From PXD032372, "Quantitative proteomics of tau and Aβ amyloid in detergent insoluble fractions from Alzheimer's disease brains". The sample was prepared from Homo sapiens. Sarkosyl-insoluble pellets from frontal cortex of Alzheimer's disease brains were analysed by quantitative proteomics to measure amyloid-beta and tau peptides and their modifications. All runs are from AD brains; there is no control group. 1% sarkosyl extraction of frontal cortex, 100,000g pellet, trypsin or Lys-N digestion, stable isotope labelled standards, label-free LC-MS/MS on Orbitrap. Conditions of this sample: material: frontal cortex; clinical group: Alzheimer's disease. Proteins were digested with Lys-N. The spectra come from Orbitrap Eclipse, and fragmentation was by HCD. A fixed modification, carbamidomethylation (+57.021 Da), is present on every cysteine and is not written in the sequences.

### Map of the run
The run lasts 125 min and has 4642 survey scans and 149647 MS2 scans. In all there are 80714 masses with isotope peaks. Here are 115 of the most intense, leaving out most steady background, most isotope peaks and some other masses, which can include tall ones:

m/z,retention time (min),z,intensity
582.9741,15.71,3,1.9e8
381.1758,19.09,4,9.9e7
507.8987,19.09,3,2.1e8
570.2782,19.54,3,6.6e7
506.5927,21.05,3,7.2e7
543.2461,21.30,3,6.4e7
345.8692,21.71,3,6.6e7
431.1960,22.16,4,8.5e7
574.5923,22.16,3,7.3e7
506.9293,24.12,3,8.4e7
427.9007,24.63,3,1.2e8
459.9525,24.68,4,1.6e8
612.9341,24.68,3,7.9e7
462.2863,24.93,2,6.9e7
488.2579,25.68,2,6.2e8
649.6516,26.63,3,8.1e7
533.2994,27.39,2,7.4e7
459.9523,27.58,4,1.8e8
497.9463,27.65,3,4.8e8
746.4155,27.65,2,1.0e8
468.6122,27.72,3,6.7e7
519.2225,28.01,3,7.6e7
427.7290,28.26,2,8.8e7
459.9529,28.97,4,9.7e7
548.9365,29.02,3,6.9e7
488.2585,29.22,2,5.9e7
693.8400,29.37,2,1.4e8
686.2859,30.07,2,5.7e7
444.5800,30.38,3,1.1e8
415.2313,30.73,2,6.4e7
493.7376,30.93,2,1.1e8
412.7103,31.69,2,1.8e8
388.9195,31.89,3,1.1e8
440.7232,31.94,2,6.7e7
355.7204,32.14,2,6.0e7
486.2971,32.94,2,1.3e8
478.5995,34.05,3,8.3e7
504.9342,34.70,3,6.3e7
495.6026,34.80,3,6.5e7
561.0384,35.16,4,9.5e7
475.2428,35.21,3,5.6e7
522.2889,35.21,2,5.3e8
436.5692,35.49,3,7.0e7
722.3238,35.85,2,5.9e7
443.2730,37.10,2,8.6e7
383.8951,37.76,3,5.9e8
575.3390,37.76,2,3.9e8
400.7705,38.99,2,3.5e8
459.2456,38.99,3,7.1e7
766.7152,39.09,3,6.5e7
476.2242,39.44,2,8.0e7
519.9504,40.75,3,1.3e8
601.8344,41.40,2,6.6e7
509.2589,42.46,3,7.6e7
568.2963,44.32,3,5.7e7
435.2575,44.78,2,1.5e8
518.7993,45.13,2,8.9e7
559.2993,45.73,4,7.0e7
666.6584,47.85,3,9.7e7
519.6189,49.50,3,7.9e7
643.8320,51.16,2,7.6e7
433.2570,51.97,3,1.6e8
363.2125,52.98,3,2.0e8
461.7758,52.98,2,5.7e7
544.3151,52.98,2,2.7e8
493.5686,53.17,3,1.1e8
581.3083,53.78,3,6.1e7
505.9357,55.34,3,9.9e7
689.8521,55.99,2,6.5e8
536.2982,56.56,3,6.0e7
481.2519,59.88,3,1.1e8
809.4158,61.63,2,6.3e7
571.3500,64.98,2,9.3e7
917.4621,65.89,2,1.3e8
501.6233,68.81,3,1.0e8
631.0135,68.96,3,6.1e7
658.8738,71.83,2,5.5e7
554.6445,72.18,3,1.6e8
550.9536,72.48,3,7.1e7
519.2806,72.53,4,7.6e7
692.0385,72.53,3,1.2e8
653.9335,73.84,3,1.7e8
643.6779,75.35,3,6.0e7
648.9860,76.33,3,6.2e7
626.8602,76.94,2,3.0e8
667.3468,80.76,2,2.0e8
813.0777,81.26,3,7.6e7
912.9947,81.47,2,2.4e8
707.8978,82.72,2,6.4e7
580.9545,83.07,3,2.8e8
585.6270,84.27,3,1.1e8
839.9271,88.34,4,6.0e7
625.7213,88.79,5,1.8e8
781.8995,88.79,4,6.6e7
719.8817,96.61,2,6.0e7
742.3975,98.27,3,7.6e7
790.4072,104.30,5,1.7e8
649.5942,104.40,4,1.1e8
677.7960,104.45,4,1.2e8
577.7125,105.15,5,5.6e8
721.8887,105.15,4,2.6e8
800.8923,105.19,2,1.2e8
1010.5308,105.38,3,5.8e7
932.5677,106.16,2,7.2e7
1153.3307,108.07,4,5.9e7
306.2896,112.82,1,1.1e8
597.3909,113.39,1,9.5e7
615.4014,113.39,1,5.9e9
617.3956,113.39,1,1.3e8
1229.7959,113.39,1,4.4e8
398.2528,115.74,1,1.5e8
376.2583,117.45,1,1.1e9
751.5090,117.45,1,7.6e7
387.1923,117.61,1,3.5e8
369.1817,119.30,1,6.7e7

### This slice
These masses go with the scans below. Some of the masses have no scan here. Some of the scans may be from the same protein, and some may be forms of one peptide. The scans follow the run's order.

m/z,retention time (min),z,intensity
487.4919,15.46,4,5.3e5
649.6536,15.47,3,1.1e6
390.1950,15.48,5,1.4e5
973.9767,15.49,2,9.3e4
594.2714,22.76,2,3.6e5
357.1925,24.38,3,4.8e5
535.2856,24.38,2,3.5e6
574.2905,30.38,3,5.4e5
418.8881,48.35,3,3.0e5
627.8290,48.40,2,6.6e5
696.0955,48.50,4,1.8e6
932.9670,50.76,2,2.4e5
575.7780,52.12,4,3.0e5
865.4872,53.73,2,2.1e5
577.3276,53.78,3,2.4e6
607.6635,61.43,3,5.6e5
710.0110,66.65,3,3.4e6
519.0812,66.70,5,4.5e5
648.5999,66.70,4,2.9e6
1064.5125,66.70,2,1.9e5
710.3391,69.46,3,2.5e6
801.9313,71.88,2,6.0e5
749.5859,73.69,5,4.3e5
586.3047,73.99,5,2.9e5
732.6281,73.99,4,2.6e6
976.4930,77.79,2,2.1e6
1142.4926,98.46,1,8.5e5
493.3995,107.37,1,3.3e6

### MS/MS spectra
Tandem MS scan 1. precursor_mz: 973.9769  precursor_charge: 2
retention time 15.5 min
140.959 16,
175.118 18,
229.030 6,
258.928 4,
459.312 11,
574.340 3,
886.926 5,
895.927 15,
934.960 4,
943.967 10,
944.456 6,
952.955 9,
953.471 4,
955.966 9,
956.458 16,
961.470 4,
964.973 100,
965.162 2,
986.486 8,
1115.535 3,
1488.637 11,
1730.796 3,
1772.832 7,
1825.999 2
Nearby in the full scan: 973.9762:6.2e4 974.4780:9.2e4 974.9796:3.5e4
Possible identities: {"KKAEEERDEEEDKRR": "probable, 90%"}
Protein: Band 4.1-like protein 3 (EPB41L3, Q9Y2J2)
Matched peaks:
  175.118 y1
  459.312 y3
  574.340 y4
  886.926 b14++
  961.470 y7
  964.973 p-H2O++
  986.486 b8
  1115.535 b9
  1488.637 b12
  1772.832 b14

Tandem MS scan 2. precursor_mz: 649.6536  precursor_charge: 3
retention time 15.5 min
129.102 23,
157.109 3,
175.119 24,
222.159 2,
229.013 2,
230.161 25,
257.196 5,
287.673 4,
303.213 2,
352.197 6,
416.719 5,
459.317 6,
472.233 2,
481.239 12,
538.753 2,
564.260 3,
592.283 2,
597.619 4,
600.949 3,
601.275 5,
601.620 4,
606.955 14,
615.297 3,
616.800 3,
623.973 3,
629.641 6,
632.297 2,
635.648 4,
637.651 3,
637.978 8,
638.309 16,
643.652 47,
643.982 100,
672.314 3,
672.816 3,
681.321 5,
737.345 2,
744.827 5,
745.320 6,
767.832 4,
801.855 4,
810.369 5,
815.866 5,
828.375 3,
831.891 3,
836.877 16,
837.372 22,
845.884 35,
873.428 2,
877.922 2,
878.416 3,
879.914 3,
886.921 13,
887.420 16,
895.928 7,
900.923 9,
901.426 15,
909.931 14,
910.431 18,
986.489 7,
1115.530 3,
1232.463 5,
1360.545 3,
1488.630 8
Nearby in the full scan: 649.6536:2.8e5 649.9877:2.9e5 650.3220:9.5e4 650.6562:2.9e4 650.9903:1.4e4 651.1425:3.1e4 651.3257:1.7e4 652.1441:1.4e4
Same neutral mass as scan 1, in a different charge state and at about the same time. Shared peaks include scan 1's b8, b9, b12, b14++, y1 and y3.
Possible identities: {"KKAEEERDEEEDKRR": "secure, 99%"}
Protein: Band 4.1-like protein 3 (EPB41L3, Q9Y2J2)
Matched peaks:
  129.102 b2++
  157.109 y1-H2O
  175.119 y1
  230.161 y3++
  257.196 b2
  287.673 y4++
  352.197 y5++
  416.719 y6++
  459.317 y3
  472.233 y7-H2O++
  481.239 y7++
  538.753 y8++
  564.260 y13+++
  606.955 y14+++
  616.800 y9++
  643.652 p-H2O+++
  643.982 p-NH3+++
  672.314 y10-H2O++
  672.816 y10-NH3++
  681.321 y10++
  744.827 b12++
  801.855 y12-NH3++
  810.369 y12++
  836.877 y13-H2O++
  837.372 y13-NH3++
  845.884 y13++
  877.922 b14-H2O++
  878.416 b14-NH3++
  886.921 b14++
  887.420 b14++ isotope
  900.923 y14-H2O++
  901.426 y14-NH3++
  909.931 y14++
  910.431 y14++ isotope
  986.489 b8
  1115.530 b9
  1488.630 b12

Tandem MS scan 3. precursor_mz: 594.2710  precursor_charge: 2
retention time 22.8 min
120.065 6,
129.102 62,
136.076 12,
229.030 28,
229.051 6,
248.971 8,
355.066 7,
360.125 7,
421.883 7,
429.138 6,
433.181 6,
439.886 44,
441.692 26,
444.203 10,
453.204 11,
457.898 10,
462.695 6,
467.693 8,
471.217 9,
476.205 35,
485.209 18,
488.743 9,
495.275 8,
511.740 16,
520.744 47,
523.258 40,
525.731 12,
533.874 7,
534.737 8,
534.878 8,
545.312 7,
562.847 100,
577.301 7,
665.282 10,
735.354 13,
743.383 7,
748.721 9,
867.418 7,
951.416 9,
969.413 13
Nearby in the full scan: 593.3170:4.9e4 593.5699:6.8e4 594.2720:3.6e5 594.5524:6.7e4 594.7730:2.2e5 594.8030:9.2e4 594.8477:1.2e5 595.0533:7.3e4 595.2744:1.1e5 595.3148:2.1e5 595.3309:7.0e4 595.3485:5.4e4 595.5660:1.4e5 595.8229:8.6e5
Possible identities: {"KEQHPDM[+15.9949]SVT": "secure, 99%"}
Protein: Band 4.1-like protein 3 (EPB41L3, Q9Y2J2) (or a close relative)
Matched peaks:
  120.065 y1
  360.125 internal PDM[+15.9949]
  433.181 b7-NH3++
  441.692 b7++
  453.204 y4
  476.205 b8-H2O++
  485.209 b8++
  523.258 b4
  525.731 b9-H2O++
  534.737 b9++
  665.282 y6
  735.354 b6
  951.416 b8-H2O
  969.413 b8

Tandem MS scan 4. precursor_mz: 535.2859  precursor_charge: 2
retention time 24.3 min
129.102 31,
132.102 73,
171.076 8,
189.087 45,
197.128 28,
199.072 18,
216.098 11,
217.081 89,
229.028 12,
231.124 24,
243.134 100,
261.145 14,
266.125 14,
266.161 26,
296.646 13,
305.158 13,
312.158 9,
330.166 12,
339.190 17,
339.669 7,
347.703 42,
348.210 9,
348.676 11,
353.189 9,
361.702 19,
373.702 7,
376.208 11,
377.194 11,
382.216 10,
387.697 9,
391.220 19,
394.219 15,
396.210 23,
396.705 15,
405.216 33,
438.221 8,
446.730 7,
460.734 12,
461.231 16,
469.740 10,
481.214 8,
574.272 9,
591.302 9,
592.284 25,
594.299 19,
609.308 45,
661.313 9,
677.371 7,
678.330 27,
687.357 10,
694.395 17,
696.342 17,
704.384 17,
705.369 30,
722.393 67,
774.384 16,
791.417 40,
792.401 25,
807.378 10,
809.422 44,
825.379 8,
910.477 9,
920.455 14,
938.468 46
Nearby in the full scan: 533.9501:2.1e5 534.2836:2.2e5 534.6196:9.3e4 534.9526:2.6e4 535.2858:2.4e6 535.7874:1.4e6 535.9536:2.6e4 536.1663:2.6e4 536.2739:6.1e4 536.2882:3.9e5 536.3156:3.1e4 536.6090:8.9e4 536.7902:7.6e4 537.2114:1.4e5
Possible identities: {"KHQTNISEL": "secure, 99%"}
Protein: Band 4.1-like protein 3 (EPB41L3, Q9Y2J2)
Matched peaks:
  132.102 y1
  189.087 internal SE-CO
  199.072 internal SE-H2O
  216.098 internal TN
  217.081 internal SE
  243.134 y2-H2O
  261.145 y2
  266.125 internal HQ
  266.161 b2
  296.646 b5-NH3++
  305.158 b5++
  330.166 y3-H2O
  353.189 b6-NH3++
  361.702 b6++
  376.208 b3-H2O
  377.194 b3-NH3
  394.219 b3
  396.210 b7-H2O++
  396.705 b7-NH3++
  405.216 b7++
  460.734 b8-H2O++
  469.740 b8++
  481.214 internal HQTN
  591.302 b5-H2O
  592.284 b5-NH3
  609.308 b5
  694.395 a6
  704.384 b6-H2O
  705.369 b6-NH3
  722.393 b6
  791.417 b7-H2O
  792.401 b7-NH3
  809.422 b7
  910.477 a8
  920.455 b8-H2O
  938.468 b8

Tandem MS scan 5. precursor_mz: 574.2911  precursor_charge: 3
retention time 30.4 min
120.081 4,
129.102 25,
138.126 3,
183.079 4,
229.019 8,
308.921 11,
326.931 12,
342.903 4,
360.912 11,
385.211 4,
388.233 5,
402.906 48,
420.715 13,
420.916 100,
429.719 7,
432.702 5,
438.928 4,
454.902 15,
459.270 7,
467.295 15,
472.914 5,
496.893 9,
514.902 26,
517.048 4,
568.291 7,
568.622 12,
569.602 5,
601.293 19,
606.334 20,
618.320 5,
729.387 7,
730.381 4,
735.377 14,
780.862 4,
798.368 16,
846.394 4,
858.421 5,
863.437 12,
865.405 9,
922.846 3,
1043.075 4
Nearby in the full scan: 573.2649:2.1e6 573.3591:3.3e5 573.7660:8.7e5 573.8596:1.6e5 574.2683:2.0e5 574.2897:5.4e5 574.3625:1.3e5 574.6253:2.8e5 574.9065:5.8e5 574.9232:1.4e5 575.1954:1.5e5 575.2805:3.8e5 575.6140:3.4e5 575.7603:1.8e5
Possible identities: {"REVTDKEQEFAARAA": "secure, 99%"}
Protein: Band 4.1-like protein 3 (EPB41L3, Q9Y2J2)
Matched peaks:
  120.081 imm. F
  388.233 y4
  420.715 b7-H2O++
  429.719 b7++
  459.270 y5
  568.291 p-H2O+++
  568.622 p-NH3+++
  601.293 b5
  606.334 y6
  729.387 b6
  735.377 y7
  858.421 b7
  863.437 y8

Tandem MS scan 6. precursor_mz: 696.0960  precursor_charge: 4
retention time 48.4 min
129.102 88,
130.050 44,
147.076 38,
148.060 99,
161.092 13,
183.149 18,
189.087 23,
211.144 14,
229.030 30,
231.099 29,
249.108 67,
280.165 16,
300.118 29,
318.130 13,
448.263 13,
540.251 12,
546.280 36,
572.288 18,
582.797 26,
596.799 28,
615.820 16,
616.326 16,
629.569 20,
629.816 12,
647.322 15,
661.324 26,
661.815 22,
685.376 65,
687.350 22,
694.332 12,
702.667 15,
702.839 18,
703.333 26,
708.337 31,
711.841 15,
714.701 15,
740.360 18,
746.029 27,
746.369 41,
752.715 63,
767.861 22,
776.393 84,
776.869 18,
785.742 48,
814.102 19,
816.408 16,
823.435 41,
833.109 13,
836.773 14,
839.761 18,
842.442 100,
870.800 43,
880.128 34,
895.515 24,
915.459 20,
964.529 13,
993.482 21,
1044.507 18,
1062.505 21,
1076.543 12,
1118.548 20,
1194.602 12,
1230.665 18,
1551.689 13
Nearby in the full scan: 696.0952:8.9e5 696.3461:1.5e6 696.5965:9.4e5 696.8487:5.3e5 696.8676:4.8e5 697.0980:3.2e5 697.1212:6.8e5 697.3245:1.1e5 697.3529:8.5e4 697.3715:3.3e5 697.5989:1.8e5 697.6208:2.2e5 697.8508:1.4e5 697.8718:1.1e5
Possible identities: {"KMETKTESSGIETEPTVHHLPLSTE": "probable, 90%"}
Protein: Band 4.1-like protein 3 (EPB41L3, Q9Y2J2)
Matched peaks:
  130.050 y1-H2O
  148.060 y1
  231.099 y2-H2O
  249.108 y2
  318.130 y3-H2O
  540.251 b10++
  546.280 y5
  596.799 b11++
  615.820 y11++
  616.326 y11++ isotope
  661.324 b12++
  685.376 internal PTVHHL
  702.839 b13-H2O++
  703.333 b13-NH3++
  708.337 b19+++
  711.841 b13++
  746.029 b20+++
  746.369 b20+++ isotope
  767.861 b14-NH3++
  915.459 y8-H2O
  993.482 b18++
  1118.548 b20++
  1230.665 y11

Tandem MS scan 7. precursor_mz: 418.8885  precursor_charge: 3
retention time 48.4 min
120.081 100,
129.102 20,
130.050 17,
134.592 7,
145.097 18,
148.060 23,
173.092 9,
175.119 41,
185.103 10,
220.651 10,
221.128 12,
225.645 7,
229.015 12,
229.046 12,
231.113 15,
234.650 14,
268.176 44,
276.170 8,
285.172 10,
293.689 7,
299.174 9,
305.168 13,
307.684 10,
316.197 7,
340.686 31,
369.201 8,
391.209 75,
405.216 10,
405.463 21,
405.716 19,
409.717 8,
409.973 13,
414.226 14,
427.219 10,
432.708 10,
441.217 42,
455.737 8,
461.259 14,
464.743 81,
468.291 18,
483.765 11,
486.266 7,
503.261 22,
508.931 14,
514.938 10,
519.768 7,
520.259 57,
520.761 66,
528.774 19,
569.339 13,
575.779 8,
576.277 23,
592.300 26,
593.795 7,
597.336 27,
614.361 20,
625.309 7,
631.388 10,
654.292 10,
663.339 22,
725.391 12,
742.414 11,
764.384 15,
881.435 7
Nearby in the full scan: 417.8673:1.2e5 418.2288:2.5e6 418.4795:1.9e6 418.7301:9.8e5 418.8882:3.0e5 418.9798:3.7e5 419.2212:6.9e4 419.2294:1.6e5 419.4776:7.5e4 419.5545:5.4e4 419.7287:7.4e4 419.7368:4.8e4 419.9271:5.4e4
Possible identities: {"KVCEHLNLLE": "probable, 90%"}
Protein: Band 4.1-like protein 3 (EPB41L3, Q9Y2J2) (or a close relative)
Matched peaks:
  130.050 y1-H2O
  148.060 y1
  432.708 b7-NH3++
  441.217 b7++
  654.292 b5
  881.435 b7

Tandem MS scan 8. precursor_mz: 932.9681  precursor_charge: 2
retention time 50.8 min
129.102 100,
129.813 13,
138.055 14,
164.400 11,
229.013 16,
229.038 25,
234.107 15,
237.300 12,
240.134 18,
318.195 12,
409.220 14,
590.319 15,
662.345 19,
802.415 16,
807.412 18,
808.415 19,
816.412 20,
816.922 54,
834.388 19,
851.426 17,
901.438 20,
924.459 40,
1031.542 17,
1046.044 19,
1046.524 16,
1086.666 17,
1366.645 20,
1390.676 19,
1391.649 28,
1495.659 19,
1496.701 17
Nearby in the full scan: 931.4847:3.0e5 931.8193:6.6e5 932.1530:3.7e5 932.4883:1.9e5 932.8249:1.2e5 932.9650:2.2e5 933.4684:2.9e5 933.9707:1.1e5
Possible identities: {"KQLEYQQLEDDKLSQ": "probable, 90%"}
Protein: Band 4.1-like protein 3 (EPB41L3, Q9Y2J2)
Matched peaks:
  234.107 y2
  240.134 b2-NH3
  590.319 y5
  662.345 b5
  807.412 b13-H2O++
  816.412 b13++
  834.388 y7
  851.426 b14-NH3++
  901.438 b7-NH3
  924.459 p-NH3++
  1031.542 b8
  1366.645 y11
  1390.676 b11

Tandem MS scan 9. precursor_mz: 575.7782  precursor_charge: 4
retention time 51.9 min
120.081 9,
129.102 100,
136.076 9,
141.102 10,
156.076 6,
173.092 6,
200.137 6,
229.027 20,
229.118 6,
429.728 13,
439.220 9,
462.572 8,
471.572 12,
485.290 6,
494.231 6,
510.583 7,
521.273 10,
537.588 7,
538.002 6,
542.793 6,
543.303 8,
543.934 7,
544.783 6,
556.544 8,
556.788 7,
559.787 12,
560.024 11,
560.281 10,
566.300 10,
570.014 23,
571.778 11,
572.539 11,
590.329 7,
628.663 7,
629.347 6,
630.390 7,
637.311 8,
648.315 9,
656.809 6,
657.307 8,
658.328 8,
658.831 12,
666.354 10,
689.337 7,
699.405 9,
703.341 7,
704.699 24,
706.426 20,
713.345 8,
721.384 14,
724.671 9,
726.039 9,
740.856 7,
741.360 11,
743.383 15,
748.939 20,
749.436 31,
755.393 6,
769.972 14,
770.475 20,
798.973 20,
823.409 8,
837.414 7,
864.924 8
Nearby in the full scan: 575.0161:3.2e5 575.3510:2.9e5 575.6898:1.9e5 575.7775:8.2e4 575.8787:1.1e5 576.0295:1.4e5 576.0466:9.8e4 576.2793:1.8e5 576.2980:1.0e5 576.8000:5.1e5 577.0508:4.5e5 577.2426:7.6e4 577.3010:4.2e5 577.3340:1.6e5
Possible identities: {"KSHRGM[+15.9949]TPAEAEMHFLENAK": "outside chance, 30%", "KSHRGMTPAEAEM[+15.9949]HFLENAK": "outside chance, 30%"}
Protein: Band 4.1-like protein 3 (EPB41L3, Q9Y2J2), if the peptide is right
Matched peaks (best match):
  120.081 imm. F
  129.102 y1-H2O
  200.137 y2-H2O
  429.728 y7++
  713.345 b6
  721.384 y6
  724.671 y19+++

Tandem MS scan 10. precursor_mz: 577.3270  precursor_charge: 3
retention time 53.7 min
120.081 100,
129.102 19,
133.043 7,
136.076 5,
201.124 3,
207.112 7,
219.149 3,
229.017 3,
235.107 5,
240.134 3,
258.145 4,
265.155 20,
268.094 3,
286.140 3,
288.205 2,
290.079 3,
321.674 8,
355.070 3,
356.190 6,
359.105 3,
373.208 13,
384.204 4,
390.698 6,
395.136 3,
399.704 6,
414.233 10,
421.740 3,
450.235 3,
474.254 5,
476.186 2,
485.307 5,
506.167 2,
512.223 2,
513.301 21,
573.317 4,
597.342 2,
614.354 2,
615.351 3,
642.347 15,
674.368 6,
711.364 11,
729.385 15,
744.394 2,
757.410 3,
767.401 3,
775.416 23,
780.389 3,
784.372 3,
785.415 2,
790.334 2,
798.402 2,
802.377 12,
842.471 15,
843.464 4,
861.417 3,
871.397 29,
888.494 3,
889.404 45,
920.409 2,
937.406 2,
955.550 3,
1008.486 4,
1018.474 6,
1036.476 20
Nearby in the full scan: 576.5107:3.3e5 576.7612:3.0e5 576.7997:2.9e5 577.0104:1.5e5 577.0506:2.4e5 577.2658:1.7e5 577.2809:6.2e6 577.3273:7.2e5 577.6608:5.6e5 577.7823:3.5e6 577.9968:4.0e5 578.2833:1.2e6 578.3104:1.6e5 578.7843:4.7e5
Possible identities: {"KGISQTNLITTVTPEK": "secure, 99%"}
Protein: Band 4.1-like protein 3 (EPB41L3, Q9Y2J2)
Matched peaks:
  129.102 y1-H2O
  258.145 y2-H2O
  356.190 b7-H2O++
  373.208 y3
  421.740 b8++
  474.254 y4
  573.317 y5
  597.342 b6-H2O
  615.351 b6
  674.368 y6
  729.385 b7
  757.410 y7-H2O
  775.416 y7
  842.471 b8
  888.494 y8
  955.550 b9

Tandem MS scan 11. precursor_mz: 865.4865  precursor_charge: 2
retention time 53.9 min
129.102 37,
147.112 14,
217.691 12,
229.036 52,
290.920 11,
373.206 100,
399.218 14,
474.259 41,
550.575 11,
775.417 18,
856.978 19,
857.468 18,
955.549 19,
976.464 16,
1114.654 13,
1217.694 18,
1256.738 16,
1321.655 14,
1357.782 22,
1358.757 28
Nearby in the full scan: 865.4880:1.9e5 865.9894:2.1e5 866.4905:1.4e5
Same neutral mass as scan 10, at another charge and at about the same time. The peaks in common include that scan's b9, y3, y4 and y7.
Possible identities: {"KGISQTNLITTVTPEK": "probable, 90%"}
Protein: Band 4.1-like protein 3 (EPB41L3, Q9Y2J2)
Matched peaks:
  129.102 y1-H2O
  147.112 y1
  373.206 y3
  474.259 y4
  775.417 y7
  856.978 p-NH3++
  955.549 b9
  1256.738 b12
  1357.782 b13

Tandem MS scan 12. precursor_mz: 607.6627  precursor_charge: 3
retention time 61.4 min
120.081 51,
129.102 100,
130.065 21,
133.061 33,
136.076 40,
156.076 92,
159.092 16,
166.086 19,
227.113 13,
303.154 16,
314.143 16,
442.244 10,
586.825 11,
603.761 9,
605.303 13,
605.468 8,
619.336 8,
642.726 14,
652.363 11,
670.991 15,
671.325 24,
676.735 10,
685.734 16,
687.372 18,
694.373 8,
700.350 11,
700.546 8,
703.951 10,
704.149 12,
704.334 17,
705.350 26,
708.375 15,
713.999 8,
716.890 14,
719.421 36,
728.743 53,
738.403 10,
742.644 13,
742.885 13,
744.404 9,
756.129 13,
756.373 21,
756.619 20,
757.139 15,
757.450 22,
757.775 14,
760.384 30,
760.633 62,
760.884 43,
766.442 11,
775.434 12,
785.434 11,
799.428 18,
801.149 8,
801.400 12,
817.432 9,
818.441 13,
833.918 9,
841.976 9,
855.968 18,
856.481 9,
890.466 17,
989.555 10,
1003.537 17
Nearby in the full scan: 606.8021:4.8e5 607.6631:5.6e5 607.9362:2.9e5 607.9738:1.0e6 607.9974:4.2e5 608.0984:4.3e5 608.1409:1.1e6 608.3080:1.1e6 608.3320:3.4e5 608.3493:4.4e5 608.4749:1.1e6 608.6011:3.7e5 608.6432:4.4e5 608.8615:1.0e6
Possible identities: {"KDAYQVILDGVKGGTKE": "probable, 90%"}
Protein: Apoptosis inhibitor 5 (API5, Q9BZZ5)
Matched peaks:
  136.076 imm. Y
  619.336 y6
  694.373 b13++
  705.350 b6
  775.434 y8
  801.400 b7-NH3
  818.441 b7
  890.466 y9
  1003.537 y10

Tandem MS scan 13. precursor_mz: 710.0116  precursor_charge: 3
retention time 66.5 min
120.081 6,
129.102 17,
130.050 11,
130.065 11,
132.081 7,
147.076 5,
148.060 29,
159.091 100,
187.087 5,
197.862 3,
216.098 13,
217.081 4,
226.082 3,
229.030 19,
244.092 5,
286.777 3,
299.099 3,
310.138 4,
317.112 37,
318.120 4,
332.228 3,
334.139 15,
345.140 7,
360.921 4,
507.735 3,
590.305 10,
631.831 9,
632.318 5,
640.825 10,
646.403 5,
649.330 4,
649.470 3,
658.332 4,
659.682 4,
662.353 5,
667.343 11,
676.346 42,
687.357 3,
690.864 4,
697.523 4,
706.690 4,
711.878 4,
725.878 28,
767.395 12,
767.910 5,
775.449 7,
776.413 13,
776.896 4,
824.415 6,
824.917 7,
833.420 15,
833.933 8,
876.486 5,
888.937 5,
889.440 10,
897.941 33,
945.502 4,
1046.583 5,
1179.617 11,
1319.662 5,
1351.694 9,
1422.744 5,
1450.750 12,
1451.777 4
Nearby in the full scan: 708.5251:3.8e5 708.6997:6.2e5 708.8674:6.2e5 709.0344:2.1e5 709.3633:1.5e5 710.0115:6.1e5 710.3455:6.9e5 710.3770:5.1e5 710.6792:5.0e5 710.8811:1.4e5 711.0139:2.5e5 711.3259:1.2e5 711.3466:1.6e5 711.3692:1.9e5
Possible identities: {"KRTFLETSTDTAVTNEWE": "secure, 99%"}
Protein: Band 4.1-like protein 3 (EPB41L3, Q9Y2J2)
Matched peaks:
  120.081 imm. F
  130.050 y1-H2O
  148.060 y1
  159.091 imm. W
  216.098 internal TN
  217.081 internal TD
  226.082 internal NE-H2O
  244.092 internal NE
  334.139 y2
  345.140 internal TNE
  590.305 b10++
  631.831 b11-H2O++
  632.318 b11-NH3++
  640.825 b11++
  646.403 b5
  667.343 b12-H2O++
  676.346 b12++
  725.878 b13++
  767.395 b14-H2O++
  775.449 b6
  776.413 b14++
  824.415 b15-H2O++
  824.917 b15-NH3++
  833.420 b15++
  876.486 b7
  888.937 b16-H2O++
  889.440 b16-NH3++
  897.941 b16++
  945.502 b8-H2O
  1179.617 b10
  1351.694 b12
  1450.750 b13

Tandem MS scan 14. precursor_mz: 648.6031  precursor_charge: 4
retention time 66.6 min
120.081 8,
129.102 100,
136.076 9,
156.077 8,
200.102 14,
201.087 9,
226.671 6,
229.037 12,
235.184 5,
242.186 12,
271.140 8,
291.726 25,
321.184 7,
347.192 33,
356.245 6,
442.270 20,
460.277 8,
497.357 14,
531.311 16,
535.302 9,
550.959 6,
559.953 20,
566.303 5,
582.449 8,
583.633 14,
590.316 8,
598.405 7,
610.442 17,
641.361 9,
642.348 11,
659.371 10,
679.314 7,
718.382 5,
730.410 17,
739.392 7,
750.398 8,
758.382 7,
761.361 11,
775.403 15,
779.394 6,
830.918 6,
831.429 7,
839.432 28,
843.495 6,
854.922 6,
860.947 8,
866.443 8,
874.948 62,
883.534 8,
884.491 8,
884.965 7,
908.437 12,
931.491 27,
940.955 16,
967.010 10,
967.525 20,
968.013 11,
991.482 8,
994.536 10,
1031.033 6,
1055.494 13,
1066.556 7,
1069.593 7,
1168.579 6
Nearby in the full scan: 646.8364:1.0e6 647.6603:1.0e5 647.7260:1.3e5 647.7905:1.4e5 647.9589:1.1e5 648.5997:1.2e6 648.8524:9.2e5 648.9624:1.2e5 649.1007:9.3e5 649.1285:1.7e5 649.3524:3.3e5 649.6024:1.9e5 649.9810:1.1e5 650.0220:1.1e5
Possible identities: {"KRIVITGDADIDHDQALAQAIKEA": "probable, 90%"}
Protein: Band 4.1-like protein 3 (EPB41L3, Q9Y2J2)
Matched peaks:
  200.102 internal QA
  201.087 y2-H2O
  242.186 internal IK
  271.140 internal AQA
  321.184 y6-H2O++
  347.192 y3
  356.245 b6++
  442.270 b8++
  460.277 y4
  497.357 b4
  531.311 y5
  535.302 b10++
  559.953 b15+++
  583.633 b16+++
  610.442 b5
  641.361 y6-H2O
  642.348 y6-NH3
  659.371 y6
  730.410 y7
  775.403 b14++
  830.918 b15-NH3++
  839.432 b15++
  843.495 y8
  854.922 y16++
  866.443 b16-NH3++
  874.948 b16++
  883.534 b8
  931.491 b17++
  940.955 y18++
  967.010 b18++
  991.482 y19++
  1031.033 b19++
  1066.556 b20++
  1069.593 b10

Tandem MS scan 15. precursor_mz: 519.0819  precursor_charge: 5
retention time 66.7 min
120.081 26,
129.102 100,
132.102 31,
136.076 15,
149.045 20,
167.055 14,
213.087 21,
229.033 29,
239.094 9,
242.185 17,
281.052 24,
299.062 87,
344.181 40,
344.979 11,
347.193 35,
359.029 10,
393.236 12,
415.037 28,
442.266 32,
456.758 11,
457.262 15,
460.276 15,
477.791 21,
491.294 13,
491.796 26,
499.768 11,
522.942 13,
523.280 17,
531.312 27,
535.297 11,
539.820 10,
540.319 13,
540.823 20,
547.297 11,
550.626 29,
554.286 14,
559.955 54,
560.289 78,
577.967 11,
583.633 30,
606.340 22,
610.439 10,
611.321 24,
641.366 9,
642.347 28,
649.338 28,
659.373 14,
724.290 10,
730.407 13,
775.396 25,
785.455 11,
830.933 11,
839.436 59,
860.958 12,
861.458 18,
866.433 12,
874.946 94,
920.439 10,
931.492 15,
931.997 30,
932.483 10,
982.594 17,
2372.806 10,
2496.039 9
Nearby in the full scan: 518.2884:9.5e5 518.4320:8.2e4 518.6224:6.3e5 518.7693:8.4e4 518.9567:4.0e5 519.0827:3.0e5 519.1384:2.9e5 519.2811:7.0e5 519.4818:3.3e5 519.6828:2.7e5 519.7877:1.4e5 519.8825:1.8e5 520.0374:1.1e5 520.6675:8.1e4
Same neutral mass as scan 14, in a different charge state and at about the same time. Recurring here: scan 14's b16++, b16+++, b17++, y3, y4, y5, y6 and y7.
Possible identities: {"KRIVITGDADIDHDQALAQAIKEA": "secure, 98%"}
Protein: Band 4.1-like protein 3 (EPB41L3, Q9Y2J2)
Matched peaks:
  347.193 y3
  442.266 b8++
  460.276 y4
  477.791 b9++
  531.312 y5
  535.297 b10++
  559.955 b15+++
  560.289 b15+++ isotope
  583.633 b16+++
  610.439 b5
  641.366 y6-H2O
  642.347 y6-NH3
  659.373 y6
  730.407 y7
  775.396 b14++
  830.933 b15-NH3++
  839.436 b15++
  866.433 b16-NH3++
  874.946 b16++
  931.492 b17++
  931.997 b17++ isotope

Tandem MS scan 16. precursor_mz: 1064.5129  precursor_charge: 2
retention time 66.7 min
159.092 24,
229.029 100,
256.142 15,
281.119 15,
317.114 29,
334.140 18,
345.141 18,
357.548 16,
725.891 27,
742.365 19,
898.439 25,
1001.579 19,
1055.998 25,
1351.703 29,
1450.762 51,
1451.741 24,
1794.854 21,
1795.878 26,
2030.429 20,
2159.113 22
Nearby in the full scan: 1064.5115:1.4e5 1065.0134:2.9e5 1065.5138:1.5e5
The same neutral mass as scan 13, at another charge and at about the same time. Recurring here: scan 13's b12, b13, b13++ and y2.
Possible identities: {"KRTFLETSTDTAVTNEWE": "uncertain, 60%"}
Protein: Band 4.1-like protein 3 (EPB41L3, Q9Y2J2), if the peptide is right
Matched peaks:
  159.092 imm. W
  334.140 y2
  345.141 internal TNE
  725.891 b13++
  1055.998 p-NH3++
  1351.703 b12
  1450.762 b13
  1794.854 b16

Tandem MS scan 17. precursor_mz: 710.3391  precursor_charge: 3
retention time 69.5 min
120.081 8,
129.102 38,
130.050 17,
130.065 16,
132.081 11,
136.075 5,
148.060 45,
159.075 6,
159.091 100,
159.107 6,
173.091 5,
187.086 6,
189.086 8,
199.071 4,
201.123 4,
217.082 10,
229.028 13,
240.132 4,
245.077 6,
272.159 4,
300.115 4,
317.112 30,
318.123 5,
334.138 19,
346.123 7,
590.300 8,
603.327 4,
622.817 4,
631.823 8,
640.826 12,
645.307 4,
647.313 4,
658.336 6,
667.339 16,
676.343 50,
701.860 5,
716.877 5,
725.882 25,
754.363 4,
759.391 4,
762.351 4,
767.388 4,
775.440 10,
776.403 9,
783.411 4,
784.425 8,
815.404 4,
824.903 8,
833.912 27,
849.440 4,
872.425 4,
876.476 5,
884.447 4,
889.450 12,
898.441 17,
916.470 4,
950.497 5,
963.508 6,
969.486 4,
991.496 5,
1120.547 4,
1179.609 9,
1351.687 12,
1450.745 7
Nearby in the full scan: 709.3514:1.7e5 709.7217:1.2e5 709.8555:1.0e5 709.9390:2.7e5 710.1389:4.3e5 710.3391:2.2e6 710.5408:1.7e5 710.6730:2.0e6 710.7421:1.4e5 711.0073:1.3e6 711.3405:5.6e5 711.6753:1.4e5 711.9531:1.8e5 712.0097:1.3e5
Relative to scan 13, this peptide measures about 0.98 Da heavier. Recurring here: scan 13's b11++, b12, b12++, b13, b13++, b14++, y1 and y2. Moved by the same mass, divided by the ion's charge: scan 13's b15++ to 833.912, b16++ to 898.441.
Possible identities: {"KRTFLETSTDTAVTN[+0.9840]EWE": "secure, 99%"}
Protein: Band 4.1-like protein 3 (EPB41L3, Q9Y2J2)
Matched peaks:
  120.081 imm. F
  130.050 y1-H2O
  148.060 y1
  159.091 imm. W
  173.091 internal TA
  189.086 internal TS
  199.071 internal TD-H2O
  201.123 internal VT
  217.082 internal TD
  245.077 internal N[+0.9840]E
  272.159 internal TAV
  334.138 y2
  346.123 internal TN[+0.9840]E
  590.300 b10++
  631.823 b11-H2O++
  640.826 b11++
  667.339 b12-H2O++
  676.343 b12++
  716.877 b13-H2O++
  725.882 b13++
  767.388 b14-H2O++
  775.440 b6
  776.403 b14++
  824.903 b15-H2O++
  833.912 b15++
  889.450 b16-H2O++
  898.441 b16++
  963.508 b8
  991.496 b17++
  1179.609 b10
  1351.687 b12
  1450.745 b13

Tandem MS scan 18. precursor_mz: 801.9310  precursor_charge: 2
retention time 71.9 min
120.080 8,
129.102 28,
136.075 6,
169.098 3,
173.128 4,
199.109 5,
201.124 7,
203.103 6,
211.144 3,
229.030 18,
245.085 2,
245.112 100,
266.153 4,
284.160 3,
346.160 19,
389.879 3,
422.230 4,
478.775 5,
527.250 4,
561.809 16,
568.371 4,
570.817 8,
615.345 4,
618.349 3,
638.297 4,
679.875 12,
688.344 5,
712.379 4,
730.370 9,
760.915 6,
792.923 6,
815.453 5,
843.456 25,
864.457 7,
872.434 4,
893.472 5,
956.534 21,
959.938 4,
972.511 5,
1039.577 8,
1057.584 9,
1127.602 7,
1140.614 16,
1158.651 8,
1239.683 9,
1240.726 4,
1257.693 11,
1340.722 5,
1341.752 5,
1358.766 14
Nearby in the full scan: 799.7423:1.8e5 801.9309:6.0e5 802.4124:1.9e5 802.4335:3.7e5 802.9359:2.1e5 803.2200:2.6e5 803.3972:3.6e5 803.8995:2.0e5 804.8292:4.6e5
Possible identities: {"KGISQTN[+0.9840]LITTVTPE": "probable, 95%"}
Protein: Band 4.1-like protein 3 (EPB41L3, Q9Y2J2)
Matched peaks:
  169.098 b2-NH3
  173.128 internal IS-CO
  199.109 internal TP
  201.124 internal IS
  203.103 internal TT
  245.112 y2
  346.160 y3
  422.230 b8++
  478.775 b9++
  570.817 b11-H2O++
  615.345 b6
  679.875 b13++
  730.370 b7
  792.923 p-H2O++
  843.456 b8
  956.534 b9
  1039.577 b10-H2O
  1057.584 b10
  1140.614 b11-H2O
  1239.683 b12-H2O
  1257.693 b12
  1340.722 b13-H2O
  1358.766 b13

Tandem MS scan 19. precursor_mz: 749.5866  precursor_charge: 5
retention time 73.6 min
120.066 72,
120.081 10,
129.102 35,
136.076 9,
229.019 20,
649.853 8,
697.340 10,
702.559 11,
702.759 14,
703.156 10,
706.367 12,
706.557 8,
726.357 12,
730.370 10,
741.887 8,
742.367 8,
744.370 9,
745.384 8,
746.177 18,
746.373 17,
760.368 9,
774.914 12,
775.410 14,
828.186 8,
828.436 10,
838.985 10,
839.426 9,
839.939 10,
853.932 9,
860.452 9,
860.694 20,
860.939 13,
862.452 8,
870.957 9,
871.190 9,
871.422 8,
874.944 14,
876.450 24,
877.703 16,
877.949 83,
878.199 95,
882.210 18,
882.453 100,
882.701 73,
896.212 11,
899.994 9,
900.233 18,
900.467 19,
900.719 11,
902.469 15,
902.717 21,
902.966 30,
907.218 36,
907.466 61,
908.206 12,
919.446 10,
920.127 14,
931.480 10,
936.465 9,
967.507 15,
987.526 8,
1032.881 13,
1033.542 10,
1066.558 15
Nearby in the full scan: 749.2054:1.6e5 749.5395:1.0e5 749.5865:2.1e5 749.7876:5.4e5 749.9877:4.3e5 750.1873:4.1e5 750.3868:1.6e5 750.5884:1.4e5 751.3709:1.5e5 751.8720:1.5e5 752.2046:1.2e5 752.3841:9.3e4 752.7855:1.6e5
Compared with scan 14, the neutral mass is about 1152.51 Da heavier. Recurring here: scan 14's b14++, b15++, b16++, b17++ and b20++.
Possible identities: {"KRIVITGDADIDHDQALAQAIKEAKEQHPDMSVT": "uncertain, 60%"}
Protein: Band 4.1-like protein 3 (EPB41L3, Q9Y2J2), if the peptide is right
Matched peaks:
  120.066 y1
  746.177 p-NH3^5
  746.373 p-NH3^5 isotope
  775.410 b14++
  839.426 b15++
  874.944 b16++
  931.480 b17++
  1066.558 b20++

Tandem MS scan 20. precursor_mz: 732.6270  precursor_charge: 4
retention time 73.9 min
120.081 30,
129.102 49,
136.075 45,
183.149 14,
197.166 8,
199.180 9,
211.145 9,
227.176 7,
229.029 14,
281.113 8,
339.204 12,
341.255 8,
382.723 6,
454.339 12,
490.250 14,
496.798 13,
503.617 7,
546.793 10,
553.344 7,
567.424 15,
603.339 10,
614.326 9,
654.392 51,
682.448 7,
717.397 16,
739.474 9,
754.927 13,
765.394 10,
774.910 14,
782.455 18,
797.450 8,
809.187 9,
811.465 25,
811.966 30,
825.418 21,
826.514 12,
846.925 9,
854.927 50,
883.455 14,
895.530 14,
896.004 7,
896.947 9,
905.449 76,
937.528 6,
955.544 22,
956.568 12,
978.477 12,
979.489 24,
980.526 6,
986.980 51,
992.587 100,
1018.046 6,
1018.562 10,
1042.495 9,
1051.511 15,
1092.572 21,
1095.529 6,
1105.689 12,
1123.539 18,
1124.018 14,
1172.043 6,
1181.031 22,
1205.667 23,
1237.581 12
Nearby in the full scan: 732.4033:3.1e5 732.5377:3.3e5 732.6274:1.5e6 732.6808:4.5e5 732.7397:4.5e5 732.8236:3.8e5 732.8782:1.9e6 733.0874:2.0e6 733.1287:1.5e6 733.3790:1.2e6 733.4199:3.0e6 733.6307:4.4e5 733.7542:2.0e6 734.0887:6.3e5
Possible identities: {"KVILLDGSEYTCDVEKRSRGQVLFD": "secure, 99%"}
Protein: Band 4.1-like protein 3 (EPB41L3, Q9Y2J2)
Matched peaks:
  120.081 imm. F
  136.075 imm. Y
  199.180 internal IL-CO
  211.145 b2-NH3
  227.176 internal IL
  281.113 y2
  341.255 b3
  454.339 b4
  567.424 b5
  603.339 y10++
  682.448 b6
  717.397 y12++
  739.474 b7
  774.910 y13++
  826.514 b8
  854.927 y14++
  896.947 y15-NH3++
  905.449 y15++
  937.528 b9-H2O
  955.544 b9
  978.477 y16-NH3++
  986.980 y16++
  1042.495 y17-H2O++
  1051.511 y17++
  1123.539 y19++
  1172.043 y20-H2O++
  1181.031 y20++
  1205.667 y10
  1237.581 y21++

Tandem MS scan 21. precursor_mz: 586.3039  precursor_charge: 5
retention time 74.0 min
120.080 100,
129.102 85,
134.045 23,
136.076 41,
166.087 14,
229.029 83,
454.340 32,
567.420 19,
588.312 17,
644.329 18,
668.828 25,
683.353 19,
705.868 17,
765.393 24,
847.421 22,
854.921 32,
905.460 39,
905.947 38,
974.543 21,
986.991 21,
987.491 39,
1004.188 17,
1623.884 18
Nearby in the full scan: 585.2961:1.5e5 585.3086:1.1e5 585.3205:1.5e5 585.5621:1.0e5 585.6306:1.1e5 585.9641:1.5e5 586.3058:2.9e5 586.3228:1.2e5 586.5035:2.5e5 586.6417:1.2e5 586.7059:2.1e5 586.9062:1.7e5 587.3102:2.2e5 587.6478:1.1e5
Same neutral mass as scan 20, in a different charge state and at about the same time. Recurring here: that scan's b4, b5, y14++, y15++ and y16++.
Possible identities: {"KVILLDGSEYTCDVEKRSRGQVLFD": "probable, 90%"}
Protein: Band 4.1-like protein 3 (EPB41L3, Q9Y2J2)
Matched peaks:
  120.080 imm. F
  134.045 y1
  136.076 imm. Y
  454.340 b4
  567.420 b5
  854.921 y14++
  905.460 y15++
  986.991 y16++
  987.491 y16++ isotope

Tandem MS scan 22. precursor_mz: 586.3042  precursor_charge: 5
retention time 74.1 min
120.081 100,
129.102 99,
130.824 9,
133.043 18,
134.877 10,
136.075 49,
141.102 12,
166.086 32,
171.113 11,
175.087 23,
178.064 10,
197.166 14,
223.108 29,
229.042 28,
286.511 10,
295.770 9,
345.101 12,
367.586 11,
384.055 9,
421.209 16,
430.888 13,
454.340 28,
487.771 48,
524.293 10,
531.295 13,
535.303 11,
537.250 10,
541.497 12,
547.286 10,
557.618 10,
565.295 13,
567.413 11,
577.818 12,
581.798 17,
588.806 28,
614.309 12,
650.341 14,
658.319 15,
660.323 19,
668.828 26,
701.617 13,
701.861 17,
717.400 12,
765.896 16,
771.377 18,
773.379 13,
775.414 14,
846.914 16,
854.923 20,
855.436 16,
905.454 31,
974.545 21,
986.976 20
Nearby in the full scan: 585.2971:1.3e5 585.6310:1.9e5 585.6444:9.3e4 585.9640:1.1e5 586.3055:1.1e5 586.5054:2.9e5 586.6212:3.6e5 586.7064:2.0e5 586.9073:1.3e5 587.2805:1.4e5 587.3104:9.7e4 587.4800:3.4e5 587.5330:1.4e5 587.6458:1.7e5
The same precursor as scan 21 and at about the same time. Shared peaks include that scan's b4, b5, y14++, y15++ and y16++.
Possible identities: {"KVILLDGSEYTCDVEKRSRGQVLFD": "probable, 90%"}
Protein: Band 4.1-like protein 3 (EPB41L3, Q9Y2J2)
Matched peaks:
  120.081 imm. F
  133.043 imm. C(cam)
  136.075 imm. Y
  454.340 b4
  567.413 b5
  658.319 y16+++
  660.323 y6-H2O
  717.400 y12++
  765.896 y13-H2O++
  854.923 y14++
  905.454 y15++
  986.976 y16++

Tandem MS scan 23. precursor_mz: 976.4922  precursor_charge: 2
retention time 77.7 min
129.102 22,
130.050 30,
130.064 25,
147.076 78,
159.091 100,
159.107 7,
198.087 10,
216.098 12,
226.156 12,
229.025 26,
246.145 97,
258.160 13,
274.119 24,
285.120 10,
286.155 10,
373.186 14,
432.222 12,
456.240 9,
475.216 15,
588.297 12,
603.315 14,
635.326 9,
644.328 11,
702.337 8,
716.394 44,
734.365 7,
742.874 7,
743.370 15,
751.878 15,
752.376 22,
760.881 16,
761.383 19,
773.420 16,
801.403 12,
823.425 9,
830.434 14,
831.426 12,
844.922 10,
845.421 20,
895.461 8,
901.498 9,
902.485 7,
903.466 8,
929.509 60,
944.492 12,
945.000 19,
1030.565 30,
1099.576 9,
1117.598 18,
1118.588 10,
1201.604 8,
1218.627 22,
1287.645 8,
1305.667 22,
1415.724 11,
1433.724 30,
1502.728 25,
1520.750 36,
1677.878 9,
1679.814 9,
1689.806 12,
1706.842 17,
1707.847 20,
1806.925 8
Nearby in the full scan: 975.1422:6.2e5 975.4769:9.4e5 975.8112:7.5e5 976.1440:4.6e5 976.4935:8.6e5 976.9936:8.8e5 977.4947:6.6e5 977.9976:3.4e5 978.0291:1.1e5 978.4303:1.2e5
Possible identities: {"KPTEFIGGVTSTSQSWVQ": "secure, 99%"}
Protein: Band 4.1-like protein 3 (EPB41L3, Q9Y2J2)
Matched peaks:
  130.050 y1-NH3
  147.076 y1
  159.091 imm. W
  198.087 internal SQ-H2O
  216.098 internal SQ
  226.156 b2
  246.145 y2
  258.160 internal WV-CO
  274.119 internal SW
  286.155 internal WV
  373.186 internal SWV
  432.222 y3
  456.240 b4
  475.216 internal PTEF
  603.315 b5
  644.328 b13-H2O++
  716.394 b6
  751.878 b15-H2O++
  752.376 b15-NH3++
  760.881 b15++
  761.383 b15++ isotope
  773.420 b7
  830.434 b8
  844.922 b16-H2O++
  845.421 b16-NH3++
  903.466 b17++
  929.509 b9
  1030.565 b10
  1099.576 b11-H2O
  1117.598 b11
  1201.604 b12-NH3
  1218.627 b12
  1287.645 b13-H2O
  1305.667 b13
  1415.724 b14-H2O
  1433.724 b14
  1502.728 b15-H2O
  1520.750 b15
  1689.806 b16-NH3
  1706.842 b16
  1707.847 b16 isotope

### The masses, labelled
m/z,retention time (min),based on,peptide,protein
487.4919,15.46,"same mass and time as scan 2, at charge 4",KKAEEERDEEEDKRR,EPB41L3
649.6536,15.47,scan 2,KKAEEERDEEEDKRR,EPB41L3
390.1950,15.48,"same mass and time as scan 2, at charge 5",KKAEEERDEEEDKRR,EPB41L3
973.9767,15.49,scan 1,KKAEEERDEEEDKRR,EPB41L3
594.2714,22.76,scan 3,KEQHPDM[+15.9949]SVT,EPB41L3 (or a close relative)
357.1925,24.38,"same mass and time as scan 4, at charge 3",KHQTNISEL,EPB41L3
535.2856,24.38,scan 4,KHQTNISEL,EPB41L3
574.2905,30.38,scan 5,REVTDKEQEFAARAA,EPB41L3
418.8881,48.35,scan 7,KVCEHLNLLE,EPB41L3 (or a close relative)
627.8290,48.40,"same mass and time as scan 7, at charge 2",KVCEHLNLLE,EPB41L3 (or a close relative)
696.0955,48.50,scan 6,KMETKTESSGIETEPTVHHLPLSTE,EPB41L3
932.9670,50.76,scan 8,KQLEYQQLEDDKLSQ,EPB41L3
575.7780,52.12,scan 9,KSHRGM[+15.9949]TPAEAEMHFLENAK (only a guess),"EPB41L3, if the peptide is right"
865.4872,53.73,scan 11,KGISQTNLITTVTPEK,EPB41L3
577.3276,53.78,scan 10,KGISQTNLITTVTPEK,EPB41L3
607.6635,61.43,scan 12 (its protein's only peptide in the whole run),KDAYQVILDGVKGGTKE,API5 (rests on one peptide)
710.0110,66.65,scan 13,KRTFLETSTDTAVTNEWE,EPB41L3
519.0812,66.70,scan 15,KRIVITGDADIDHDQALAQAIKEA,EPB41L3
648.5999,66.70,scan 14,KRIVITGDADIDHDQALAQAIKEA,EPB41L3
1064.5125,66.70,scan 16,KRTFLETSTDTAVTNEWE (uncertain),"EPB41L3, if the peptide is right"
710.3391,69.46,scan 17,KRTFLETSTDTAVTN[+0.9840]EWE,EPB41L3
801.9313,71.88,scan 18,KGISQTN[+0.9840]LITTVTPE,EPB41L3
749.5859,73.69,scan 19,KRIVITGDADIDHDQALAQAIKEAKEQHPDMSVT (uncertain),"EPB41L3, if the peptide is right"
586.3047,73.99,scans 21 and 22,KVILLDGSEYTCDVEKRSRGQVLFD,EPB41L3
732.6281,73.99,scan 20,KVILLDGSEYTCDVEKRSRGQVLFD,EPB41L3
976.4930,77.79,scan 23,KPTEFIGGVTSTSQSWVQ,EPB41L3
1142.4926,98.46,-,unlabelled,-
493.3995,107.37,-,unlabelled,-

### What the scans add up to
- Scans 1, 2, 3, 4, 5, 6, 7, 8, 10, 11, 13, 14, 15, 17, 18, 20, 21, 22 and 23: 13 peptides of Band 4.1-like protein 3 (EPB41L3, Q9Y2J2). These scans cover residues 60-89, 113-147, 457-486, 730-756, 807-849 and 1037-1070 of its 1087 residues. 2 of the peptides could also come from a close relative. Scans 9, 16 and 19 may belong here too.